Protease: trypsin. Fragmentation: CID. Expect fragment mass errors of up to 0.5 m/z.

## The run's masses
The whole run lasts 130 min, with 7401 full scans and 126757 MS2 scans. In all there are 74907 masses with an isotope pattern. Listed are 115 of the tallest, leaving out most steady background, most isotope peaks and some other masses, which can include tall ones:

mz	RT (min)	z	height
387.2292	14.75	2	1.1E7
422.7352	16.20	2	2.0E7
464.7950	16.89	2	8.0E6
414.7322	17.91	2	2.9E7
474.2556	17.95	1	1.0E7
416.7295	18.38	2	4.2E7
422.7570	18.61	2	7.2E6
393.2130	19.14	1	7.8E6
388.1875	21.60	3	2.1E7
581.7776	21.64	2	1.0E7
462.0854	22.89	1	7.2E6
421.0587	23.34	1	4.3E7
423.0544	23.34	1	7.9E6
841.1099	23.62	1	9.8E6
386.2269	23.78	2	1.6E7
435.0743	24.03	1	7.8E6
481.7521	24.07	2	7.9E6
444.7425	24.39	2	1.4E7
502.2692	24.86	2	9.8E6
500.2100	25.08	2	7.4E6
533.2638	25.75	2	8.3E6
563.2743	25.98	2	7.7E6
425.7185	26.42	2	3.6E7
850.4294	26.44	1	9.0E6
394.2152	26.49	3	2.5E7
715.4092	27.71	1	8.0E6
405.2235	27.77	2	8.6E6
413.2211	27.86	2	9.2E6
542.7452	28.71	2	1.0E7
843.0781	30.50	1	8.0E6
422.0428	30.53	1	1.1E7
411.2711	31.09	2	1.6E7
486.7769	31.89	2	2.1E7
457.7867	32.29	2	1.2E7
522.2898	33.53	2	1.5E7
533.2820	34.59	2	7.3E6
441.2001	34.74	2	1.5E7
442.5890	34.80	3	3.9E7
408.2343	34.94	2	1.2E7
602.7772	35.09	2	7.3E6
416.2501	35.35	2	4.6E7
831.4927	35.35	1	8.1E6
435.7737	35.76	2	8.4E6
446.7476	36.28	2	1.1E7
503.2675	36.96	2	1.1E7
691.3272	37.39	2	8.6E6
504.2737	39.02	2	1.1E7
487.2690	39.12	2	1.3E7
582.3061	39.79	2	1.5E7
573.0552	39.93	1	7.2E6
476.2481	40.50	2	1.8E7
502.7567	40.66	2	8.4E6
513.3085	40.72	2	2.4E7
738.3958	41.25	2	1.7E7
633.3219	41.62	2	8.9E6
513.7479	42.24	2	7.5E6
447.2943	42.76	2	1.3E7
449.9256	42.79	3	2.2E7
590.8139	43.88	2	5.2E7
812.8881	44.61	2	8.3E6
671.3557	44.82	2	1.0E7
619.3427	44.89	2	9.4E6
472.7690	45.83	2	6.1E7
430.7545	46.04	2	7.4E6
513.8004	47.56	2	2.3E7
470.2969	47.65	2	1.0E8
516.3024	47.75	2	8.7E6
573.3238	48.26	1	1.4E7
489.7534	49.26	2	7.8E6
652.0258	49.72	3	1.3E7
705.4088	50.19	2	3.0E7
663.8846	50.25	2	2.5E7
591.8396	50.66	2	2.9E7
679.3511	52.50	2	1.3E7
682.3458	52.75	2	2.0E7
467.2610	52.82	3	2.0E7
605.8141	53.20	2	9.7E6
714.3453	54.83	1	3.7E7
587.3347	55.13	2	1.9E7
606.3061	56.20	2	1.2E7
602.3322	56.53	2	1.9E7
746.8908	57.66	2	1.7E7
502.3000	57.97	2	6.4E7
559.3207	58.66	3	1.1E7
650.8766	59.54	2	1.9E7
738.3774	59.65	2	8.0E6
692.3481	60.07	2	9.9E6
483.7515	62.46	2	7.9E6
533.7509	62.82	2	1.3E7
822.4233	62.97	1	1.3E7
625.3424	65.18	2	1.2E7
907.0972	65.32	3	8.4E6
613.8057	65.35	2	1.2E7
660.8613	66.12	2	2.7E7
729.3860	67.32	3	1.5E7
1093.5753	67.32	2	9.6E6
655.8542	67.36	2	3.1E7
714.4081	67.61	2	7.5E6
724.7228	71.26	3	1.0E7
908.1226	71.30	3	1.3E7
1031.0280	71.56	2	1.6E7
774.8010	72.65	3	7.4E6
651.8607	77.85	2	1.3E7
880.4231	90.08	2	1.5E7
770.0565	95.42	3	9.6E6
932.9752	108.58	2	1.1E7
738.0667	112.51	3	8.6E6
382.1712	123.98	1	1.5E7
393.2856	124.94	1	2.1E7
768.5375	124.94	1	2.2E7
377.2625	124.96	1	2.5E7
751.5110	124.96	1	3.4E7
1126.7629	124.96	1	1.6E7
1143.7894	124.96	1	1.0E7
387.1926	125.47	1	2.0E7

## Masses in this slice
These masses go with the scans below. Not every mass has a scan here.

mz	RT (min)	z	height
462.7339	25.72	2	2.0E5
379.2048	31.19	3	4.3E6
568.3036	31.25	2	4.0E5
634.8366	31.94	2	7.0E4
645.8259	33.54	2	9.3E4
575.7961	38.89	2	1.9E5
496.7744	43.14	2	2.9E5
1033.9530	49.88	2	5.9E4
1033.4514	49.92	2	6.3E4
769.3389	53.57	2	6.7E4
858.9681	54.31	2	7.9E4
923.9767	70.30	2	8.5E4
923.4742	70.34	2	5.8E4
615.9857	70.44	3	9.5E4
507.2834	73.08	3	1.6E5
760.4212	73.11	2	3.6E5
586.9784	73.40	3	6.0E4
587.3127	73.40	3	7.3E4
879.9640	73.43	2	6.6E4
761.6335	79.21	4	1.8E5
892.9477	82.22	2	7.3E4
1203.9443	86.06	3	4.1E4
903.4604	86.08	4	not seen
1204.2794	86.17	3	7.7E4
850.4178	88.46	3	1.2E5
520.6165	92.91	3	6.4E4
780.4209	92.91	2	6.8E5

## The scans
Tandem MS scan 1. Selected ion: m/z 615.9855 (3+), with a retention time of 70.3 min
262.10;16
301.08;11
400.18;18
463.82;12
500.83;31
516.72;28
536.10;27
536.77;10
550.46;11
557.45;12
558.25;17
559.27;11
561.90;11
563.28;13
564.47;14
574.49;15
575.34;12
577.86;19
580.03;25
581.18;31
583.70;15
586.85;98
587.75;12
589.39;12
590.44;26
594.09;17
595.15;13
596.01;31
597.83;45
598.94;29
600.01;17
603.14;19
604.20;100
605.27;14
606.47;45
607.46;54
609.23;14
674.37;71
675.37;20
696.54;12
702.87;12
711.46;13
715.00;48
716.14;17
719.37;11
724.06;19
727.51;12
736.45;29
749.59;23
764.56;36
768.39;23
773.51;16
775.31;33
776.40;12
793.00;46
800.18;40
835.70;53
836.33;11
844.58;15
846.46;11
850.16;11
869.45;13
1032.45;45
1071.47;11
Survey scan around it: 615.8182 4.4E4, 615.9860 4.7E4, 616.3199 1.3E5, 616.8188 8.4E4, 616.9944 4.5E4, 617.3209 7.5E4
Suggested sequence: ASAAVETVEAAATGELLDK, probability 0.99
Fragment annotation:
ion	m/z
y2	262.10
b4	301.08
b5	400.18
b11(2+)	500.83
b13(2+)	586.85
b14-18(2+)	606.47
y6	674.37
y6 iso1	675.37
b8-18	711.46
y14(2+)	724.06
b16-18(2+)	727.51
b16(2+)	736.45
y15(2+)	773.51
y7	775.31
y7 iso1	776.40
b17(2+)	793.00
y17(2+)	844.58
y8	846.46
b12	1071.47

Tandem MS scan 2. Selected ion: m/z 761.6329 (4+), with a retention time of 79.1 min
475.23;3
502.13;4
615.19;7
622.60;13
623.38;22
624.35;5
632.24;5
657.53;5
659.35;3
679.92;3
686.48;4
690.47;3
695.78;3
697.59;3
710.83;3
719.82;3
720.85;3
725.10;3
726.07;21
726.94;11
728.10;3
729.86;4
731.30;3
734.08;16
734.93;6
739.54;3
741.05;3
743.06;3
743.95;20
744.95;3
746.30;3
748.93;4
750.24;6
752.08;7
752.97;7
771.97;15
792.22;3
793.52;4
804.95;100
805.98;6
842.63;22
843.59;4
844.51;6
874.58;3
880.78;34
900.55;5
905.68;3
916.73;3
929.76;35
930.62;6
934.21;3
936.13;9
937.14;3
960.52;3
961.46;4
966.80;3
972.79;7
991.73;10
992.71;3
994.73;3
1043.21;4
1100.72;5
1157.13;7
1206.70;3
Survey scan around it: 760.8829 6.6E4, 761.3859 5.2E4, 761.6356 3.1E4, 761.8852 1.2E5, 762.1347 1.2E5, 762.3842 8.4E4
Suggested sequence: AGEFNIVLDDVAITHLAYGHDFAQAVEK, probability 0.99
Fragment annotation:
ion	m/z
b6	632.24
b7	731.30
y20(3+)	734.08
y21(3+)	771.97
y14(2+)	793.52
y22(3+)	804.95
y23(3+)	842.63
b8	844.51
y24(3+)	880.78
y16(2+)	900.55
y25(3+)	929.76
y17(2+)	936.13
b19-18(2+) or y27(3+)	991.73
y19(2+)	1043.21
y20(2+)	1100.72
y21(2+)	1157.13
y22(2+)	1206.70

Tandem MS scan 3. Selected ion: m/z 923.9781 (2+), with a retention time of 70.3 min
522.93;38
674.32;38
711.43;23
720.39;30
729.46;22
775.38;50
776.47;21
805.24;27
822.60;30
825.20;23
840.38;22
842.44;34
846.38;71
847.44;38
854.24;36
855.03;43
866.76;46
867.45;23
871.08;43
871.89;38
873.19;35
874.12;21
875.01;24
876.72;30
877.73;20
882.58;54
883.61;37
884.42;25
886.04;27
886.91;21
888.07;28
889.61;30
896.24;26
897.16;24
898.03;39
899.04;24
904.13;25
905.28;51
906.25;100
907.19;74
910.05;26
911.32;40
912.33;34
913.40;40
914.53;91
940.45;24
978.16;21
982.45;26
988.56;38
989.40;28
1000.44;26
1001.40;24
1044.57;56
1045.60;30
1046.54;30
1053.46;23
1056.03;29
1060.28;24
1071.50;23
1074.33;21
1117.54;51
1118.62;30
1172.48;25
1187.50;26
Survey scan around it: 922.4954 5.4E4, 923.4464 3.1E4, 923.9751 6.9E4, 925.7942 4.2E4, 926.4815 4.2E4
Suggested sequence: ASAAVETVEAAATGELLDK picked at isotope +1, probability 0.90
Fragment annotation:
ion	m/z
y6	674.32
b8	729.46
y7	775.38
y7 iso1	776.47
b9-18	840.38
y8	846.38
y8 iso1	847.44
y18(2+)	888.07
prec-18(2+)	914.53
b11-18	982.45
y10	988.56
y10 iso1	989.40
b11	1000.44
b12-18	1053.46
b12	1071.50
y11	1117.54
y11 iso1	1118.62
b13	1172.48

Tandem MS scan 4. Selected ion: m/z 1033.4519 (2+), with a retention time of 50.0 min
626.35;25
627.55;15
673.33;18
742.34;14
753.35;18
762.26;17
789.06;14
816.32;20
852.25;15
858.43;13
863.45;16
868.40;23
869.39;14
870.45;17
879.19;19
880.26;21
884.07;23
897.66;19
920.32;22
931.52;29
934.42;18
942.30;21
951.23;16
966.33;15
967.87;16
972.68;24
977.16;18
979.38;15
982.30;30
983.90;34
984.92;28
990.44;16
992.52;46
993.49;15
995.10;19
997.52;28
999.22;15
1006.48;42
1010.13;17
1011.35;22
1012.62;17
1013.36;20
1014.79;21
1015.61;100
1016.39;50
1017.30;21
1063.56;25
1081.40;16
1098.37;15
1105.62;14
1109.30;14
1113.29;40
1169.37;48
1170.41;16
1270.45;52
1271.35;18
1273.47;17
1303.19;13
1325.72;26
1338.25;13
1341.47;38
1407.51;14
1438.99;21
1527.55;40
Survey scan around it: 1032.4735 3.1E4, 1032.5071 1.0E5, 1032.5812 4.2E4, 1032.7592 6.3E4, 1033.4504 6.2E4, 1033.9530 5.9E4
Suggested sequence: LLALQDAATGDEDDC[+57.0215]TSDR, probability 0.99
Fragment annotation:
ion	m/z
a6	626.35
y6	753.35
y7	868.40
y7 iso1	869.39
y17(2+)	920.32
y18(2+)	977.16
y8-18	979.38
y10	1169.37
y10 iso1	1170.41
y11	1270.45
y11 iso1	1271.35
y12	1341.47
y14	1527.55

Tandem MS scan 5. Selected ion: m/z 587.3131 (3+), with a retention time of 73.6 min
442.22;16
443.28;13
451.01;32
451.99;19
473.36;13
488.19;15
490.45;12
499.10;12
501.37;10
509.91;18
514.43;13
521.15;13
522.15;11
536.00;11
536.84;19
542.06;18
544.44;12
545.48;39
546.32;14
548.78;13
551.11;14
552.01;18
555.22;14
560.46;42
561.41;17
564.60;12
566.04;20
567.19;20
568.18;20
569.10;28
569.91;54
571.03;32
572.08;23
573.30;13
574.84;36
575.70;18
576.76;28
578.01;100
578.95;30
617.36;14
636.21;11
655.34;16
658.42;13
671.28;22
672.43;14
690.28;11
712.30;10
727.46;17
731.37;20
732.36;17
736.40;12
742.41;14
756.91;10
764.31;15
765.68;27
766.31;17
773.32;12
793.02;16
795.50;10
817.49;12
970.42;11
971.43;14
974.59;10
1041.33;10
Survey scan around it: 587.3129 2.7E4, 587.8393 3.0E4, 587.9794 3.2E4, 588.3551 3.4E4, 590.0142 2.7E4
Suggested sequence: LSEIQSGVQEAESLIR picked at isotope +1, probability 0.80
Fragment annotation:
ion	m/z
y8(2+)	473.36
y4	488.19
y5	617.36
b6	658.42
b14(2+)	736.40
b15(2+)	793.02
y7	817.49

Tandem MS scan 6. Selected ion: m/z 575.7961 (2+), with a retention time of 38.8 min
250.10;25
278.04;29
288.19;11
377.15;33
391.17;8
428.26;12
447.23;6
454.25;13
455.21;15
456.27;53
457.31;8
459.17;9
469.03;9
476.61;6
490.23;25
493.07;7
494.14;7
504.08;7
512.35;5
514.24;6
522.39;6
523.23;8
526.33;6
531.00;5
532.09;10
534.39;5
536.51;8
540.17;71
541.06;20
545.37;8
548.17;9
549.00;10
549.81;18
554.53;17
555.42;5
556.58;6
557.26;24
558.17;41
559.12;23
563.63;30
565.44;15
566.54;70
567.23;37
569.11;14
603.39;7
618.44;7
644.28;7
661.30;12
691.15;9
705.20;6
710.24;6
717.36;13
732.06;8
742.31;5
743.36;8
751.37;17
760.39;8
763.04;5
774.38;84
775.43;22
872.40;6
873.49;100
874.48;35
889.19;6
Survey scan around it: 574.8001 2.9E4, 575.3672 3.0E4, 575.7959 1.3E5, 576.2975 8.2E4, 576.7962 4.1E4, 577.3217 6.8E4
Suggested sequence: NYVGNIVESR, probability 0.99
Fragment annotation:
ion	m/z
a2	250.10
b2	278.04
b3	377.15
y3	391.17
y4	490.23
b5	548.17
prec-18(2+)	566.54
y5	603.39
b6-17	644.28
b6	661.30
y6	717.36
b7-18	742.31
b7-17	743.36
b7	760.39
y7	774.38
y7 iso1	775.43
b8-17	872.40
y8	873.49
y8 iso1	874.48

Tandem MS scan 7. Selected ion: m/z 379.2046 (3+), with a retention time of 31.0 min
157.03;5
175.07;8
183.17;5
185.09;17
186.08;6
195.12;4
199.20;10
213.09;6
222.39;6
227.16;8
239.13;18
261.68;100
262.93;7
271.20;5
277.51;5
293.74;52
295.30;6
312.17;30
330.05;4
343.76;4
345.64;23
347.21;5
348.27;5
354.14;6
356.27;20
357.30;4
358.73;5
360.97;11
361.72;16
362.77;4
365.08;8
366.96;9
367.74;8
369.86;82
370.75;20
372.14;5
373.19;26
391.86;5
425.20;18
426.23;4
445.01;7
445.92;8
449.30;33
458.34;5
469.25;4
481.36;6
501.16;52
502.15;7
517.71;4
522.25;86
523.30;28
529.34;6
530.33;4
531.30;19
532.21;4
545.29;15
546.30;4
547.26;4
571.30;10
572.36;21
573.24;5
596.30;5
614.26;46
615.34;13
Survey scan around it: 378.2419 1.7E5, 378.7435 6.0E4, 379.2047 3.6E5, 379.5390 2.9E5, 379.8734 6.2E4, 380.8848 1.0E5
Suggested sequence: THDFLPIHR, probability 0.99
Fragment annotation:
ion	m/z
y1	175.07
b2	239.13
y4(2+)	261.68
y2	312.17
y8(3+)	345.64
b3	354.14
b6(2+)	356.27
prec-18(3+)	373.19
y3	425.20
y3 iso1	426.23
y7(2+)	449.30
b4	501.16
b4 iso1	502.15
y8(2+)	517.71
y4	522.25
y4 iso1	523.30
b5	614.26
b5 iso1	615.34

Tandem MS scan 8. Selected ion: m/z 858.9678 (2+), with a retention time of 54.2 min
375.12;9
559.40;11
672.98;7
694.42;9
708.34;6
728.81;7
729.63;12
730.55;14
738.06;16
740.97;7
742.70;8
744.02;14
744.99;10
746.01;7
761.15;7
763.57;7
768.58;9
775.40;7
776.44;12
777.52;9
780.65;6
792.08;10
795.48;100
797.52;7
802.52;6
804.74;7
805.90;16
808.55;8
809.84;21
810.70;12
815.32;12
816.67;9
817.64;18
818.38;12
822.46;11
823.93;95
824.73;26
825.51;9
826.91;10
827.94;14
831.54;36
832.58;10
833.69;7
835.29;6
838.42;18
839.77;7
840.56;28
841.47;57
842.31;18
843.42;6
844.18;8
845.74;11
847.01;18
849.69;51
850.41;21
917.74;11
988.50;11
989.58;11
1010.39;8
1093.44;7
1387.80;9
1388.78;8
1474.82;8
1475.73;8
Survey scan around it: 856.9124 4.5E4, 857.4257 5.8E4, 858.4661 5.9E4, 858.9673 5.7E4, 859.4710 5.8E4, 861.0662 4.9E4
Suggested sequence: QISPNSTATSGLALSLR picked at isotope +1, probability 0.35; or QISPNSTATSGIALSLR picked at isotope +1, probability 0.35
Fragment annotation (top candidate):
ion	m/z
y3	375.12
y5	559.40
y14(2+)	694.42
y7	729.63
y15(2+)	738.06
y8	816.67
prec-18(2+)	849.69
y9	917.74
y10	988.50
y14	1387.80
y14 iso1	1388.78
y15	1474.82
y15 iso1	1475.73

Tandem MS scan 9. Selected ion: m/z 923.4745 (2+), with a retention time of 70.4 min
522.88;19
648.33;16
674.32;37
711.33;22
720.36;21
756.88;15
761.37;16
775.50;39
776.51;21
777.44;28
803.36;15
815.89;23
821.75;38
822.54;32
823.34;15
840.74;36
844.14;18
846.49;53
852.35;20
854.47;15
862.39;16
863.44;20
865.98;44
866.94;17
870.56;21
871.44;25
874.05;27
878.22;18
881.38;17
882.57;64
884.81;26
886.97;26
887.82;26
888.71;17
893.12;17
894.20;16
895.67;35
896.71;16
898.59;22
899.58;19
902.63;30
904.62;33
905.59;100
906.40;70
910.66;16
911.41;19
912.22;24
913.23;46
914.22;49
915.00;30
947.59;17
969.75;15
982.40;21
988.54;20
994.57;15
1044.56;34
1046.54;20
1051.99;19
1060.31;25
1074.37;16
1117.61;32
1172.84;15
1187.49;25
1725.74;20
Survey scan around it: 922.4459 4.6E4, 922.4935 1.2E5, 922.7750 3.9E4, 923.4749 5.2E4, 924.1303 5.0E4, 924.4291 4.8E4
Same neutral mass as scan 1, in a different charge state and at about the same time. Recurring here: scan 1's y6, y7 and y8.
Suggested sequence: ASAAVETVEAAATGELLDK, probability 0.90
Fragment annotation:
ion	m/z
y6	674.32
b8-18	711.33
y7	775.50
y7 iso1	776.51
y8	846.49
b10-18	911.41
prec-18(2+)	914.22
b11-18	982.40
y10	988.54
y11	1117.61

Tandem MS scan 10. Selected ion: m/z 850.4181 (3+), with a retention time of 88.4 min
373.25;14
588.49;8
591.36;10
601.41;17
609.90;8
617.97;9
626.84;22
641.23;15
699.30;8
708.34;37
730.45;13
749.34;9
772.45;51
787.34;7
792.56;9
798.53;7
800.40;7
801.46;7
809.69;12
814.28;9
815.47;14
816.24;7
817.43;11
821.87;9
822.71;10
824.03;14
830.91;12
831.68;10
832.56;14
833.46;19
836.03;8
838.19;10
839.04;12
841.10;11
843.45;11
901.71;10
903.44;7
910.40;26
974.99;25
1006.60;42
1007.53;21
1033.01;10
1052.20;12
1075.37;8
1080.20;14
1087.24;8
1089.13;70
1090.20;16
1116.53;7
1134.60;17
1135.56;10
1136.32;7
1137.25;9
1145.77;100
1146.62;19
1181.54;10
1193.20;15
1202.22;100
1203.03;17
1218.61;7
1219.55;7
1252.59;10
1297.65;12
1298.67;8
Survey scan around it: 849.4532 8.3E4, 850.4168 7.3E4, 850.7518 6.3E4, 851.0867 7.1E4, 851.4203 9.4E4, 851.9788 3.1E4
Suggested sequence: HGPSMMPGGSLEAYQYIEDILLK, probability 0.99
Fragment annotation:
ion	m/z
y3	373.25
b12(2+)	591.36
y5	601.41
b13-18(2+)	617.97
b13(2+)	626.84
b6	641.23
b14-18(2+)	699.30
b14(2+)	708.34
y6	730.45
y12(2+)	749.34
b15(2+)	772.45
y7	843.45
b17(2+)	910.40
b18(2+)	974.99
y8	1006.60
y8 iso1	1007.53
b20(2+)	1089.13
y9-18	1116.53
y9	1134.60
y9 iso1	1135.56
b21(2+)	1145.77
b12	1181.54
b22-18(2+)	1193.20
b22(2+)	1202.22
b13	1252.59
y10	1297.65
y10 iso1	1298.67

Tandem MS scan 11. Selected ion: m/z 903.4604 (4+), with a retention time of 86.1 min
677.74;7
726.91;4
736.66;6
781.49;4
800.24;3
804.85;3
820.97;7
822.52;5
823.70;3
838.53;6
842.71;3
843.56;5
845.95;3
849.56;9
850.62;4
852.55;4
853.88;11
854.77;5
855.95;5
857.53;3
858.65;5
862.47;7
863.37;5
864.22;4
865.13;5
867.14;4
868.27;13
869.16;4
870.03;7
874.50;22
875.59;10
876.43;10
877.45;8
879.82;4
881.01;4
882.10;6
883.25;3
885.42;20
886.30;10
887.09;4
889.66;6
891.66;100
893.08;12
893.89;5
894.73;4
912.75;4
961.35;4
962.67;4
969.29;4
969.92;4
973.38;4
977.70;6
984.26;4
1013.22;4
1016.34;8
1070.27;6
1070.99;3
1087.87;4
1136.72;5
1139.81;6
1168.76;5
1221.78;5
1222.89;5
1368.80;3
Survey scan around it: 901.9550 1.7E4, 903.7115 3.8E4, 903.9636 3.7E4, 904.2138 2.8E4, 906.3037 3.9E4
Suggested sequence: GLC[+57.0215]TAIATHC[+57.0215]PNALVNMISNPVNSTVPIAAEVFK picked at isotope +1, probability 0.55
Fragment annotation:
ion	m/z
y8	874.50
y8 iso1	875.59

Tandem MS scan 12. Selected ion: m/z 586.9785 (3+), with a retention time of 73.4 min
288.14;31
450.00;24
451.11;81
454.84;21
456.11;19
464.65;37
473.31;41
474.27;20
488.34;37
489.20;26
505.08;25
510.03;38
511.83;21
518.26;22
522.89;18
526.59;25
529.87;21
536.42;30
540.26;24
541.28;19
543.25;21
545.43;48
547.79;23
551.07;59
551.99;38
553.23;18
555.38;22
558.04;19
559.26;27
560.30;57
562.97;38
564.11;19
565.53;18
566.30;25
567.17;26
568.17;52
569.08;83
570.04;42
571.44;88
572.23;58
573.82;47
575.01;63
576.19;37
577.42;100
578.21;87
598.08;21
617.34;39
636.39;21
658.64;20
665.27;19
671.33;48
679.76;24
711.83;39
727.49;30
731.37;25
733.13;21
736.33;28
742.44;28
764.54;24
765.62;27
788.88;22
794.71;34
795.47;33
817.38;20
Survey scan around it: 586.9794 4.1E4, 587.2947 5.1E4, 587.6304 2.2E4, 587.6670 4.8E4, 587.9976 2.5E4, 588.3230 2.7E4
Suggested sequence: LSEIQSGVQEAESLIR, probability 0.99
Fragment annotation:
ion	m/z
y2	288.14
y8(2+)	473.31
y4	488.34
y9(2+)	522.89
b10(2+)	536.42
b5	571.44
y5	617.34
b12(2+)	636.39
b13(2+)	679.76
b14(2+)	736.33
y7	817.38

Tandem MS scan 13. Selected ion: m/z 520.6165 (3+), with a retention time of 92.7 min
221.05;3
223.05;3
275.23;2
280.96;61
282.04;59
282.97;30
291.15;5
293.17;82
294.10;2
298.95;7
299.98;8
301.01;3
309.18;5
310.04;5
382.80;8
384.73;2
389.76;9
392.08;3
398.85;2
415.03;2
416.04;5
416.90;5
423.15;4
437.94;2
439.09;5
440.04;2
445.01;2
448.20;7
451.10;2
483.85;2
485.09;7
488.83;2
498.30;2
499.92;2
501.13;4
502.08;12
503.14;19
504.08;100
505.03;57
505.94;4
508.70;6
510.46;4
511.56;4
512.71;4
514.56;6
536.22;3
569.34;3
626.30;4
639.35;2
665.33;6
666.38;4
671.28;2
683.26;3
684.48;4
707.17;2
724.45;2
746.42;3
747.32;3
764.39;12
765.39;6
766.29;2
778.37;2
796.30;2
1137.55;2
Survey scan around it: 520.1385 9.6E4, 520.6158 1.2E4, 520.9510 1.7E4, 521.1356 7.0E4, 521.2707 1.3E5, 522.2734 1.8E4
Suggested sequence: FASFETIVELIYK, probability 0.99
Fragment annotation:
ion	m/z
y2-17	293.17
y6(2+)	382.80
b7-18(2+)	389.76
y3	423.15
b8(2+)	448.20
b9-18(2+)	504.08
b9(2+)	512.71
y4	536.22
b10(2+)	569.34
b6	683.26
y6	764.39
y6 iso1	765.39
b7	796.30
b10	1137.55

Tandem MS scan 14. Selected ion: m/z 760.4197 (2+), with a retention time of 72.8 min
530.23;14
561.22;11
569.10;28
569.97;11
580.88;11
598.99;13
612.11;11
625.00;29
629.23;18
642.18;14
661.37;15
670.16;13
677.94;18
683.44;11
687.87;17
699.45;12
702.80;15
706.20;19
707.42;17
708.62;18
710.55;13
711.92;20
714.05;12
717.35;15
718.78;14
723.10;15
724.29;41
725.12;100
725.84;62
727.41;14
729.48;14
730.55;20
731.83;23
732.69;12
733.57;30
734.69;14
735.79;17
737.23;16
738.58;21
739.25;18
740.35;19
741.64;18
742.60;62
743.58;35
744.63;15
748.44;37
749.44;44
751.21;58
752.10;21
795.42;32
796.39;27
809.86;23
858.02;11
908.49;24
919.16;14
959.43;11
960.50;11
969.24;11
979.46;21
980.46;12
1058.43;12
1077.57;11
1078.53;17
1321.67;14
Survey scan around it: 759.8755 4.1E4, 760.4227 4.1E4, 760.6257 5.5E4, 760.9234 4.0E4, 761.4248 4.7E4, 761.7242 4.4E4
Suggested sequence: VVVDQALAYVDSLK, probability 0.70; or VVVDQAIAYVDSLK, probability 0.30
Fragment annotation (top candidate):
ion	m/z
y5	561.22
y12(2+)	661.37
y6	724.29
prec-18(2+)	751.21
y7	795.42
y8	908.49
b9	959.43
y9	979.46
y9 iso1	980.46
b10	1058.43
y12	1321.67

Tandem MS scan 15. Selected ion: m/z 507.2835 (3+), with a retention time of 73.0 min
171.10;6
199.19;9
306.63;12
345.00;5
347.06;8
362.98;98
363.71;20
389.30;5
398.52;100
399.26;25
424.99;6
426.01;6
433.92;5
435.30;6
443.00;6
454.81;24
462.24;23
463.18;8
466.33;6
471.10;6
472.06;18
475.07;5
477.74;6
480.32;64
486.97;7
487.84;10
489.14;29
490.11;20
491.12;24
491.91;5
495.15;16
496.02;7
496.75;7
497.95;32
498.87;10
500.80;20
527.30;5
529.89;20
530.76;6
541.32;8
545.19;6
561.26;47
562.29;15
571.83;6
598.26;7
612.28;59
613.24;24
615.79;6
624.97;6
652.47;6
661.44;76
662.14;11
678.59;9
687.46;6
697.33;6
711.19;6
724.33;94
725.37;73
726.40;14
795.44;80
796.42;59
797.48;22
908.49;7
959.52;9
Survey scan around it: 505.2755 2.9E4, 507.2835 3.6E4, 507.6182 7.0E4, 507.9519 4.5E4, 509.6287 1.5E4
Suggested sequence: VVVDQALAYVDSLK, probability 0.70; or VVVDQAIAYVDSLK, probability 0.30
Fragment annotation (top candidate):
ion	m/z
a2	171.10
b2	199.19
b6(2+)	306.63
y3	347.06
b7(2+)	363.71
y7(2+) or b8(2+)	398.52
y8(2+)	454.81
y4	462.24
y4 iso1	463.18
b9(2+)	480.32
b10(2+)	529.89
b5	541.32
y5	561.26
y5 iso1	562.29
b6	612.28
b6 iso1	613.24
y12(2+)	661.44
b13-18(2+)	678.59
b13(2+)	687.46
y6	724.33
y7	795.44
y8	908.49
b9	959.52

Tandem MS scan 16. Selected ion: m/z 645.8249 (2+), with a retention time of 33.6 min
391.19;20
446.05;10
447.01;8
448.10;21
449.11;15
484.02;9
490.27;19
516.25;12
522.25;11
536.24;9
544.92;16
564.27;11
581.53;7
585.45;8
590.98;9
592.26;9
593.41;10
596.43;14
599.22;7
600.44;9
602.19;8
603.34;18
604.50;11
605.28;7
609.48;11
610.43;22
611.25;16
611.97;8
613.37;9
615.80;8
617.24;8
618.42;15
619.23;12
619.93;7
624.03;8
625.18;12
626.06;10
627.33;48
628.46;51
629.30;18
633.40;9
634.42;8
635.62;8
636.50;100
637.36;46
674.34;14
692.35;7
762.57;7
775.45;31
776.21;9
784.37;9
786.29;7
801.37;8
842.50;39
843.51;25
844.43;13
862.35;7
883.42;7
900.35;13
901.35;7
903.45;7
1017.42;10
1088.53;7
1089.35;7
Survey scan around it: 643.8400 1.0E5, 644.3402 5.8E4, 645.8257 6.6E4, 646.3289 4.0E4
Suggested sequence: AMANQTALVTDR, probability 0.99
Fragment annotation:
ion	m/z
y3	391.19
y4	490.27
b5	516.25
y10(2+)	544.92
y5-18	585.45
b6-18	599.22
y5	603.34
y11(2+)	610.43
b6	617.24
prec-18(2+)	636.50
y6	674.34
y7	775.45
b8-17	784.37
b8	801.37
b9-17	883.42
b9	900.35
b9 iso1	901.35
y8	903.45
y9	1017.42

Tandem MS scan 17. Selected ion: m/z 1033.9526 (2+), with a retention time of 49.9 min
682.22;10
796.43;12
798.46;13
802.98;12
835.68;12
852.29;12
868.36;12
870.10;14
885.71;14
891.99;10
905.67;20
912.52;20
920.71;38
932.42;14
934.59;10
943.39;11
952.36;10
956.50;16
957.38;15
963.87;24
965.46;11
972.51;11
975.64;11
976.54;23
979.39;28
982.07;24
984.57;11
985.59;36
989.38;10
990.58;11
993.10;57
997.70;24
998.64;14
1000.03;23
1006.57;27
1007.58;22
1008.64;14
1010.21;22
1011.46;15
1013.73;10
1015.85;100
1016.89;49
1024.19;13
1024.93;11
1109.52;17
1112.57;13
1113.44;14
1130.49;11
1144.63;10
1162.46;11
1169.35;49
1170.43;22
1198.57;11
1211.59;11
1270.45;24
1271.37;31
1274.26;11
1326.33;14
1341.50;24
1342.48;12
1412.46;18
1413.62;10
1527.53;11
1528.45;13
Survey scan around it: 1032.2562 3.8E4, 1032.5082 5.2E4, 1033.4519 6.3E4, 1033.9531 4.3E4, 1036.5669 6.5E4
Suggested sequence: LLALQDAATGDEDDC[+57.0215]TSDR picked at isotope +1, probability 0.99
Fragment annotation:
ion	m/z
b8	796.43
y7	868.36
y17(2+)	920.71
y8-18	979.39
y10	1169.35
y10 iso1	1170.43
b12	1198.57
y11	1270.45
y12	1341.50
y12 iso1	1342.48
y13	1412.46
y13 iso1	1413.62
y14	1527.53

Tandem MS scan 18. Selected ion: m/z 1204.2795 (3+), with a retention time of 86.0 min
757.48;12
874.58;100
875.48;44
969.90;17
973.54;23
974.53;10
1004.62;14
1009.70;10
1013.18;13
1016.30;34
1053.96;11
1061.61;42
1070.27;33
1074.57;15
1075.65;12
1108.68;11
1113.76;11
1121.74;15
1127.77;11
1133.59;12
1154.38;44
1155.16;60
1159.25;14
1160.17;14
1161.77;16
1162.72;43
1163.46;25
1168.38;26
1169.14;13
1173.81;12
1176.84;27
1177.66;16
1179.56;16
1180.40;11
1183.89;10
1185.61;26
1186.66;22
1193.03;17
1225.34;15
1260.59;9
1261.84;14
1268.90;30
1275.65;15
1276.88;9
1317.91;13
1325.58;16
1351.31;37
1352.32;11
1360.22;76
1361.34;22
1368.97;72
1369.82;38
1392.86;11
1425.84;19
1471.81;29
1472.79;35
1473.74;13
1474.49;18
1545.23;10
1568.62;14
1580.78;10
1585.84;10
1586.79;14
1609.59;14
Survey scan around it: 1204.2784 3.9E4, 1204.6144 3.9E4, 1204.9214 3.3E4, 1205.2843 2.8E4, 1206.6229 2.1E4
Suggested sequence: GLC[+57.0215]TAIATHC[+57.0215]PNALVNMISNPVNSTVPIAAEVFK picked at isotope +1, probability 0.85
Fragment annotation:
ion	m/z
y8	874.58
y8 iso1	875.48
y9	973.54
y9 iso1	974.53
b19(2+)	1013.18
y19(2+)	1016.30
b20(2+)	1070.27
y10	1074.57
y10 iso1	1075.65
b22-18(2+)	1159.25
y11	1161.77
b22(2+)	1168.38
b23(2+)	1225.34
b24(2+)	1268.90
y12	1275.65
b26(2+)	1368.97
y14	1471.81
y15	1585.84
b31(2+)	1609.59

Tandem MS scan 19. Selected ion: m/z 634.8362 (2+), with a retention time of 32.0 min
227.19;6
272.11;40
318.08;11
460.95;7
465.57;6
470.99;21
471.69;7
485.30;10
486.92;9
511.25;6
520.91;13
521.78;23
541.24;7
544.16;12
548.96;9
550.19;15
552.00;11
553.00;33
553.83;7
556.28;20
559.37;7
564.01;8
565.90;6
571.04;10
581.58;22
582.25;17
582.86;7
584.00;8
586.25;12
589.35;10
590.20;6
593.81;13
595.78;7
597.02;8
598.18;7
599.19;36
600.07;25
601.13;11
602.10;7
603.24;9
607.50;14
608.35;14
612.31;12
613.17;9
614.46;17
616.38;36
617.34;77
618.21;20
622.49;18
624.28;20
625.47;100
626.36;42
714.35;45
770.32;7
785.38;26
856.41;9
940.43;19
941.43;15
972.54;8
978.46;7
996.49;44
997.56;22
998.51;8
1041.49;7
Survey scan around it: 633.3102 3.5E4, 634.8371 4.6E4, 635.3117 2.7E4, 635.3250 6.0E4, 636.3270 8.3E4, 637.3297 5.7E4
Suggested sequence: LLTPEQQADPR picked at isotope +1, probability 0.95
Fragment annotation:
ion	m/z
b2	227.19
y2	272.11
y8(2+)	470.99
y5	586.25
prec-18(2+)	625.47
y6	714.35
y8	940.43
b9-18	978.46
b9	996.49
b9 iso1	997.56
y9	1041.49

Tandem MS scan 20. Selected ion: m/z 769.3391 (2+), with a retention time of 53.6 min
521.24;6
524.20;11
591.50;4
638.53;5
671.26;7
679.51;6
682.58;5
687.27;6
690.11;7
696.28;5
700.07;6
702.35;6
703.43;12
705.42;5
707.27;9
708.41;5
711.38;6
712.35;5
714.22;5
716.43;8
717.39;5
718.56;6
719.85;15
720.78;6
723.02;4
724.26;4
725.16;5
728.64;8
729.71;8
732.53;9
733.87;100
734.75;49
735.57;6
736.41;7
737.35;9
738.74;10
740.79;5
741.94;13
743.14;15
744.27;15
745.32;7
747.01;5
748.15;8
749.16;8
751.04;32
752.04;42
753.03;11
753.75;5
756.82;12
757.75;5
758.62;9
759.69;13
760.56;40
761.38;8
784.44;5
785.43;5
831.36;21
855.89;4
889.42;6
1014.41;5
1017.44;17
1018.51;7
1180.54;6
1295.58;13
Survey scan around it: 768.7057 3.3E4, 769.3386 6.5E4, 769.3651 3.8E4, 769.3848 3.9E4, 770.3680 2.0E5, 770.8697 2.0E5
Suggested sequence: NQDYWSGYYVSR, probability 0.99
Fragment annotation:
ion	m/z
b4	521.24
y4	524.20
y5	687.27
y11-18(2+)	703.43
b5	707.27
b5 iso1	708.41
prec-18(2+)	760.56
y7	831.36
b8	1014.41
y8	1017.44
y8 iso1	1018.51
y9	1180.54
y10	1295.58

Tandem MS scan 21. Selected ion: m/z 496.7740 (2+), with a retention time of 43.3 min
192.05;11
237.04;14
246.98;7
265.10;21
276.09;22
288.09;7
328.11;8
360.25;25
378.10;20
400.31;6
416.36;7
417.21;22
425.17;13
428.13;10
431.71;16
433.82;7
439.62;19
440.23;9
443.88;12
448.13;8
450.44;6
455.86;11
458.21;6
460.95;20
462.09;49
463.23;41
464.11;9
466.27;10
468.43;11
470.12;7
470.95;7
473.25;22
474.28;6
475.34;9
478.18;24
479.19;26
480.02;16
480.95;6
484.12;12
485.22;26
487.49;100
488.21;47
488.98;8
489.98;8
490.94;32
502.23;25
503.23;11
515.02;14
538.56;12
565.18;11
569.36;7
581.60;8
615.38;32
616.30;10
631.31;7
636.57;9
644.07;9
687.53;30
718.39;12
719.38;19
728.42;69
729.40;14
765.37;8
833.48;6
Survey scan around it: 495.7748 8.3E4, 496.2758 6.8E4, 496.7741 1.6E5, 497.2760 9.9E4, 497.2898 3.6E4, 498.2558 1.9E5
Suggested sequence: YTLLPETR, probability 0.65
Fragment annotation:
ion	m/z
a2	237.04
b2-18	246.98
b2	265.10
y2	276.09
b3-18	360.25
b3	378.10
b4-18	473.25
b4-18 iso1	474.28
y4-17	485.22
prec-18(2+)	487.49
y4	502.23
y4 iso1	503.23
y5	615.38
y5 iso1	616.30
y6	728.42
y6 iso1	729.40

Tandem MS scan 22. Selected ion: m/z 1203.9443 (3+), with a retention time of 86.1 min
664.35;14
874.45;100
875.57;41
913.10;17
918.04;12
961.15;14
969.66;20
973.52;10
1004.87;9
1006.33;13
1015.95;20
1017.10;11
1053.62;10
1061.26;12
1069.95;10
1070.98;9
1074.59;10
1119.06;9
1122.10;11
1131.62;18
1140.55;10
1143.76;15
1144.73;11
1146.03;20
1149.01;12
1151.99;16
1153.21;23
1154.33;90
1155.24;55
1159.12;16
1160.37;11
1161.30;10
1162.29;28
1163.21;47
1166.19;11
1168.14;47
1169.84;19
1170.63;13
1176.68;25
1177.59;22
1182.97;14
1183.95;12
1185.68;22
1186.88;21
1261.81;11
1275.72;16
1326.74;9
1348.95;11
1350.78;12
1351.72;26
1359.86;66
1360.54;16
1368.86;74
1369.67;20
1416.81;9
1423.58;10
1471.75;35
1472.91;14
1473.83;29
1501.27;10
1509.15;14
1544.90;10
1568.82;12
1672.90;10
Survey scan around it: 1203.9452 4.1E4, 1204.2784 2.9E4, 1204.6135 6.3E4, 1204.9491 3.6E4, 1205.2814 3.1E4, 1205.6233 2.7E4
Suggested sequence: GLC[+57.0215]TAIATHC[+57.0215]PNALVNMISNPVNSTVPIAAEVFK, probability 0.90
Fragment annotation:
ion	m/z
y6	664.35
y8	874.45
y8 iso1	875.57
b17(2+)	913.10
b18(2+)	969.66
y9	973.52
y19(2+)	1015.95
b20(2+)	1069.95
y10	1074.59
y21(2+)	1122.10
b22-18(2+)	1159.12
b22(2+)	1168.14
y12	1275.72
b26-18(2+)	1359.86
b26(2+)	1368.86
y14	1471.75
y14 iso1	1472.91
b28(2+)	1473.83
b29(2+)	1509.15
b30(2+)	1544.90
y15-17	1568.82
y16	1672.90

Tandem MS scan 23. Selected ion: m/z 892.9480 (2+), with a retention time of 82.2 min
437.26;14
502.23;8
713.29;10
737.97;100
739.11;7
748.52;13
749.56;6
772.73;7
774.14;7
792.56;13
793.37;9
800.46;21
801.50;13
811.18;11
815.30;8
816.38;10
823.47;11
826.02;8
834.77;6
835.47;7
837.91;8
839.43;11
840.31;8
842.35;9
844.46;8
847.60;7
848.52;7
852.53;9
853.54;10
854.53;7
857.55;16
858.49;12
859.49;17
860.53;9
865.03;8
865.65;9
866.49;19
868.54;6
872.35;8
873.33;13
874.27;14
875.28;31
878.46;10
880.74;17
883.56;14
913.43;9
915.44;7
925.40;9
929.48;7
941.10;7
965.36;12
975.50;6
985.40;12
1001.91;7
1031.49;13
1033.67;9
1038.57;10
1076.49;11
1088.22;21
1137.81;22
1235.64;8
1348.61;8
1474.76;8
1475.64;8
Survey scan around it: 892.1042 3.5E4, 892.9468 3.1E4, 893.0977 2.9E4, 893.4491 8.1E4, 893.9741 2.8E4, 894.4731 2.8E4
Suggested sequence: FYPSDVYISYLPLAH, probability 0.99
Fragment annotation:
ion	m/z
y4	437.26
y6	713.29
y13(2+)	737.97
y7	800.46
y7 iso1	801.50
a7	844.46
b7	872.35
y8	913.43
b8	985.40
y9	1076.49
b10	1235.64
b11	1348.61
y13	1474.76
y13 iso1	1475.64

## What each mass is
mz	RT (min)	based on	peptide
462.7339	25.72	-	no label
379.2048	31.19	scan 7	THDFLPIHR
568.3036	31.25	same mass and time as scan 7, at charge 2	THDFLPIHR
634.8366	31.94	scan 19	LLTPEQQADPR picked at isotope +1
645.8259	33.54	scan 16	AMANQTALVTDR
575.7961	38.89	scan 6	NYVGNIVESR
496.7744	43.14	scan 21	YTLLPETR (uncertain)
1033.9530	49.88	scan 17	LLALQDAATGDEDDC[+57.0215]TSDR picked at isotope +1
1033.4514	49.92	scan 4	LLALQDAATGDEDDC[+57.0215]TSDR
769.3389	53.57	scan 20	NQDYWSGYYVSR
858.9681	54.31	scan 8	QISPNSTATSGLALSLR picked at isotope +1 (only a guess)
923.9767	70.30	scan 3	ASAAVETVEAAATGELLDK picked at isotope +1
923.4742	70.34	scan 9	ASAAVETVEAAATGELLDK
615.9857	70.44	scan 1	ASAAVETVEAAATGELLDK
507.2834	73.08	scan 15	VVVDQALAYVDSLK (I or L uncertain)
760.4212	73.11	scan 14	VVVDQALAYVDSLK (I or L uncertain)
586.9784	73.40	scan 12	LSEIQSGVQEAESLIR
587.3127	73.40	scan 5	LSEIQSGVQEAESLIR picked at isotope +1 (uncertain)
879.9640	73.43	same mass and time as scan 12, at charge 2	LSEIQSGVQEAESLIR
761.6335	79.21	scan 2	AGEFNIVLDDVAITHLAYGHDFAQAVEK
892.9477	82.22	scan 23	FYPSDVYISYLPLAH
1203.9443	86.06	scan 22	GLC[+57.0215]TAIATHC[+57.0215]PNALVNMISNPVNSTVPIAAEVFK
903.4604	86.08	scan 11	GLC[+57.0215]TAIATHC[+57.0215]PNALVNMISNPVNSTVPIAAEVFK picked at isotope +1 (uncertain)
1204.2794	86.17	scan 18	GLC[+57.0215]TAIATHC[+57.0215]PNALVNMISNPVNSTVPIAAEVFK picked at isotope +1
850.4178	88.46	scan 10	HGPSMMPGGSLEAYQYIEDILLK
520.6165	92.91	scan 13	FASFETIVELIYK
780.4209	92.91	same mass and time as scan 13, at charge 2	FASFETIVELIYK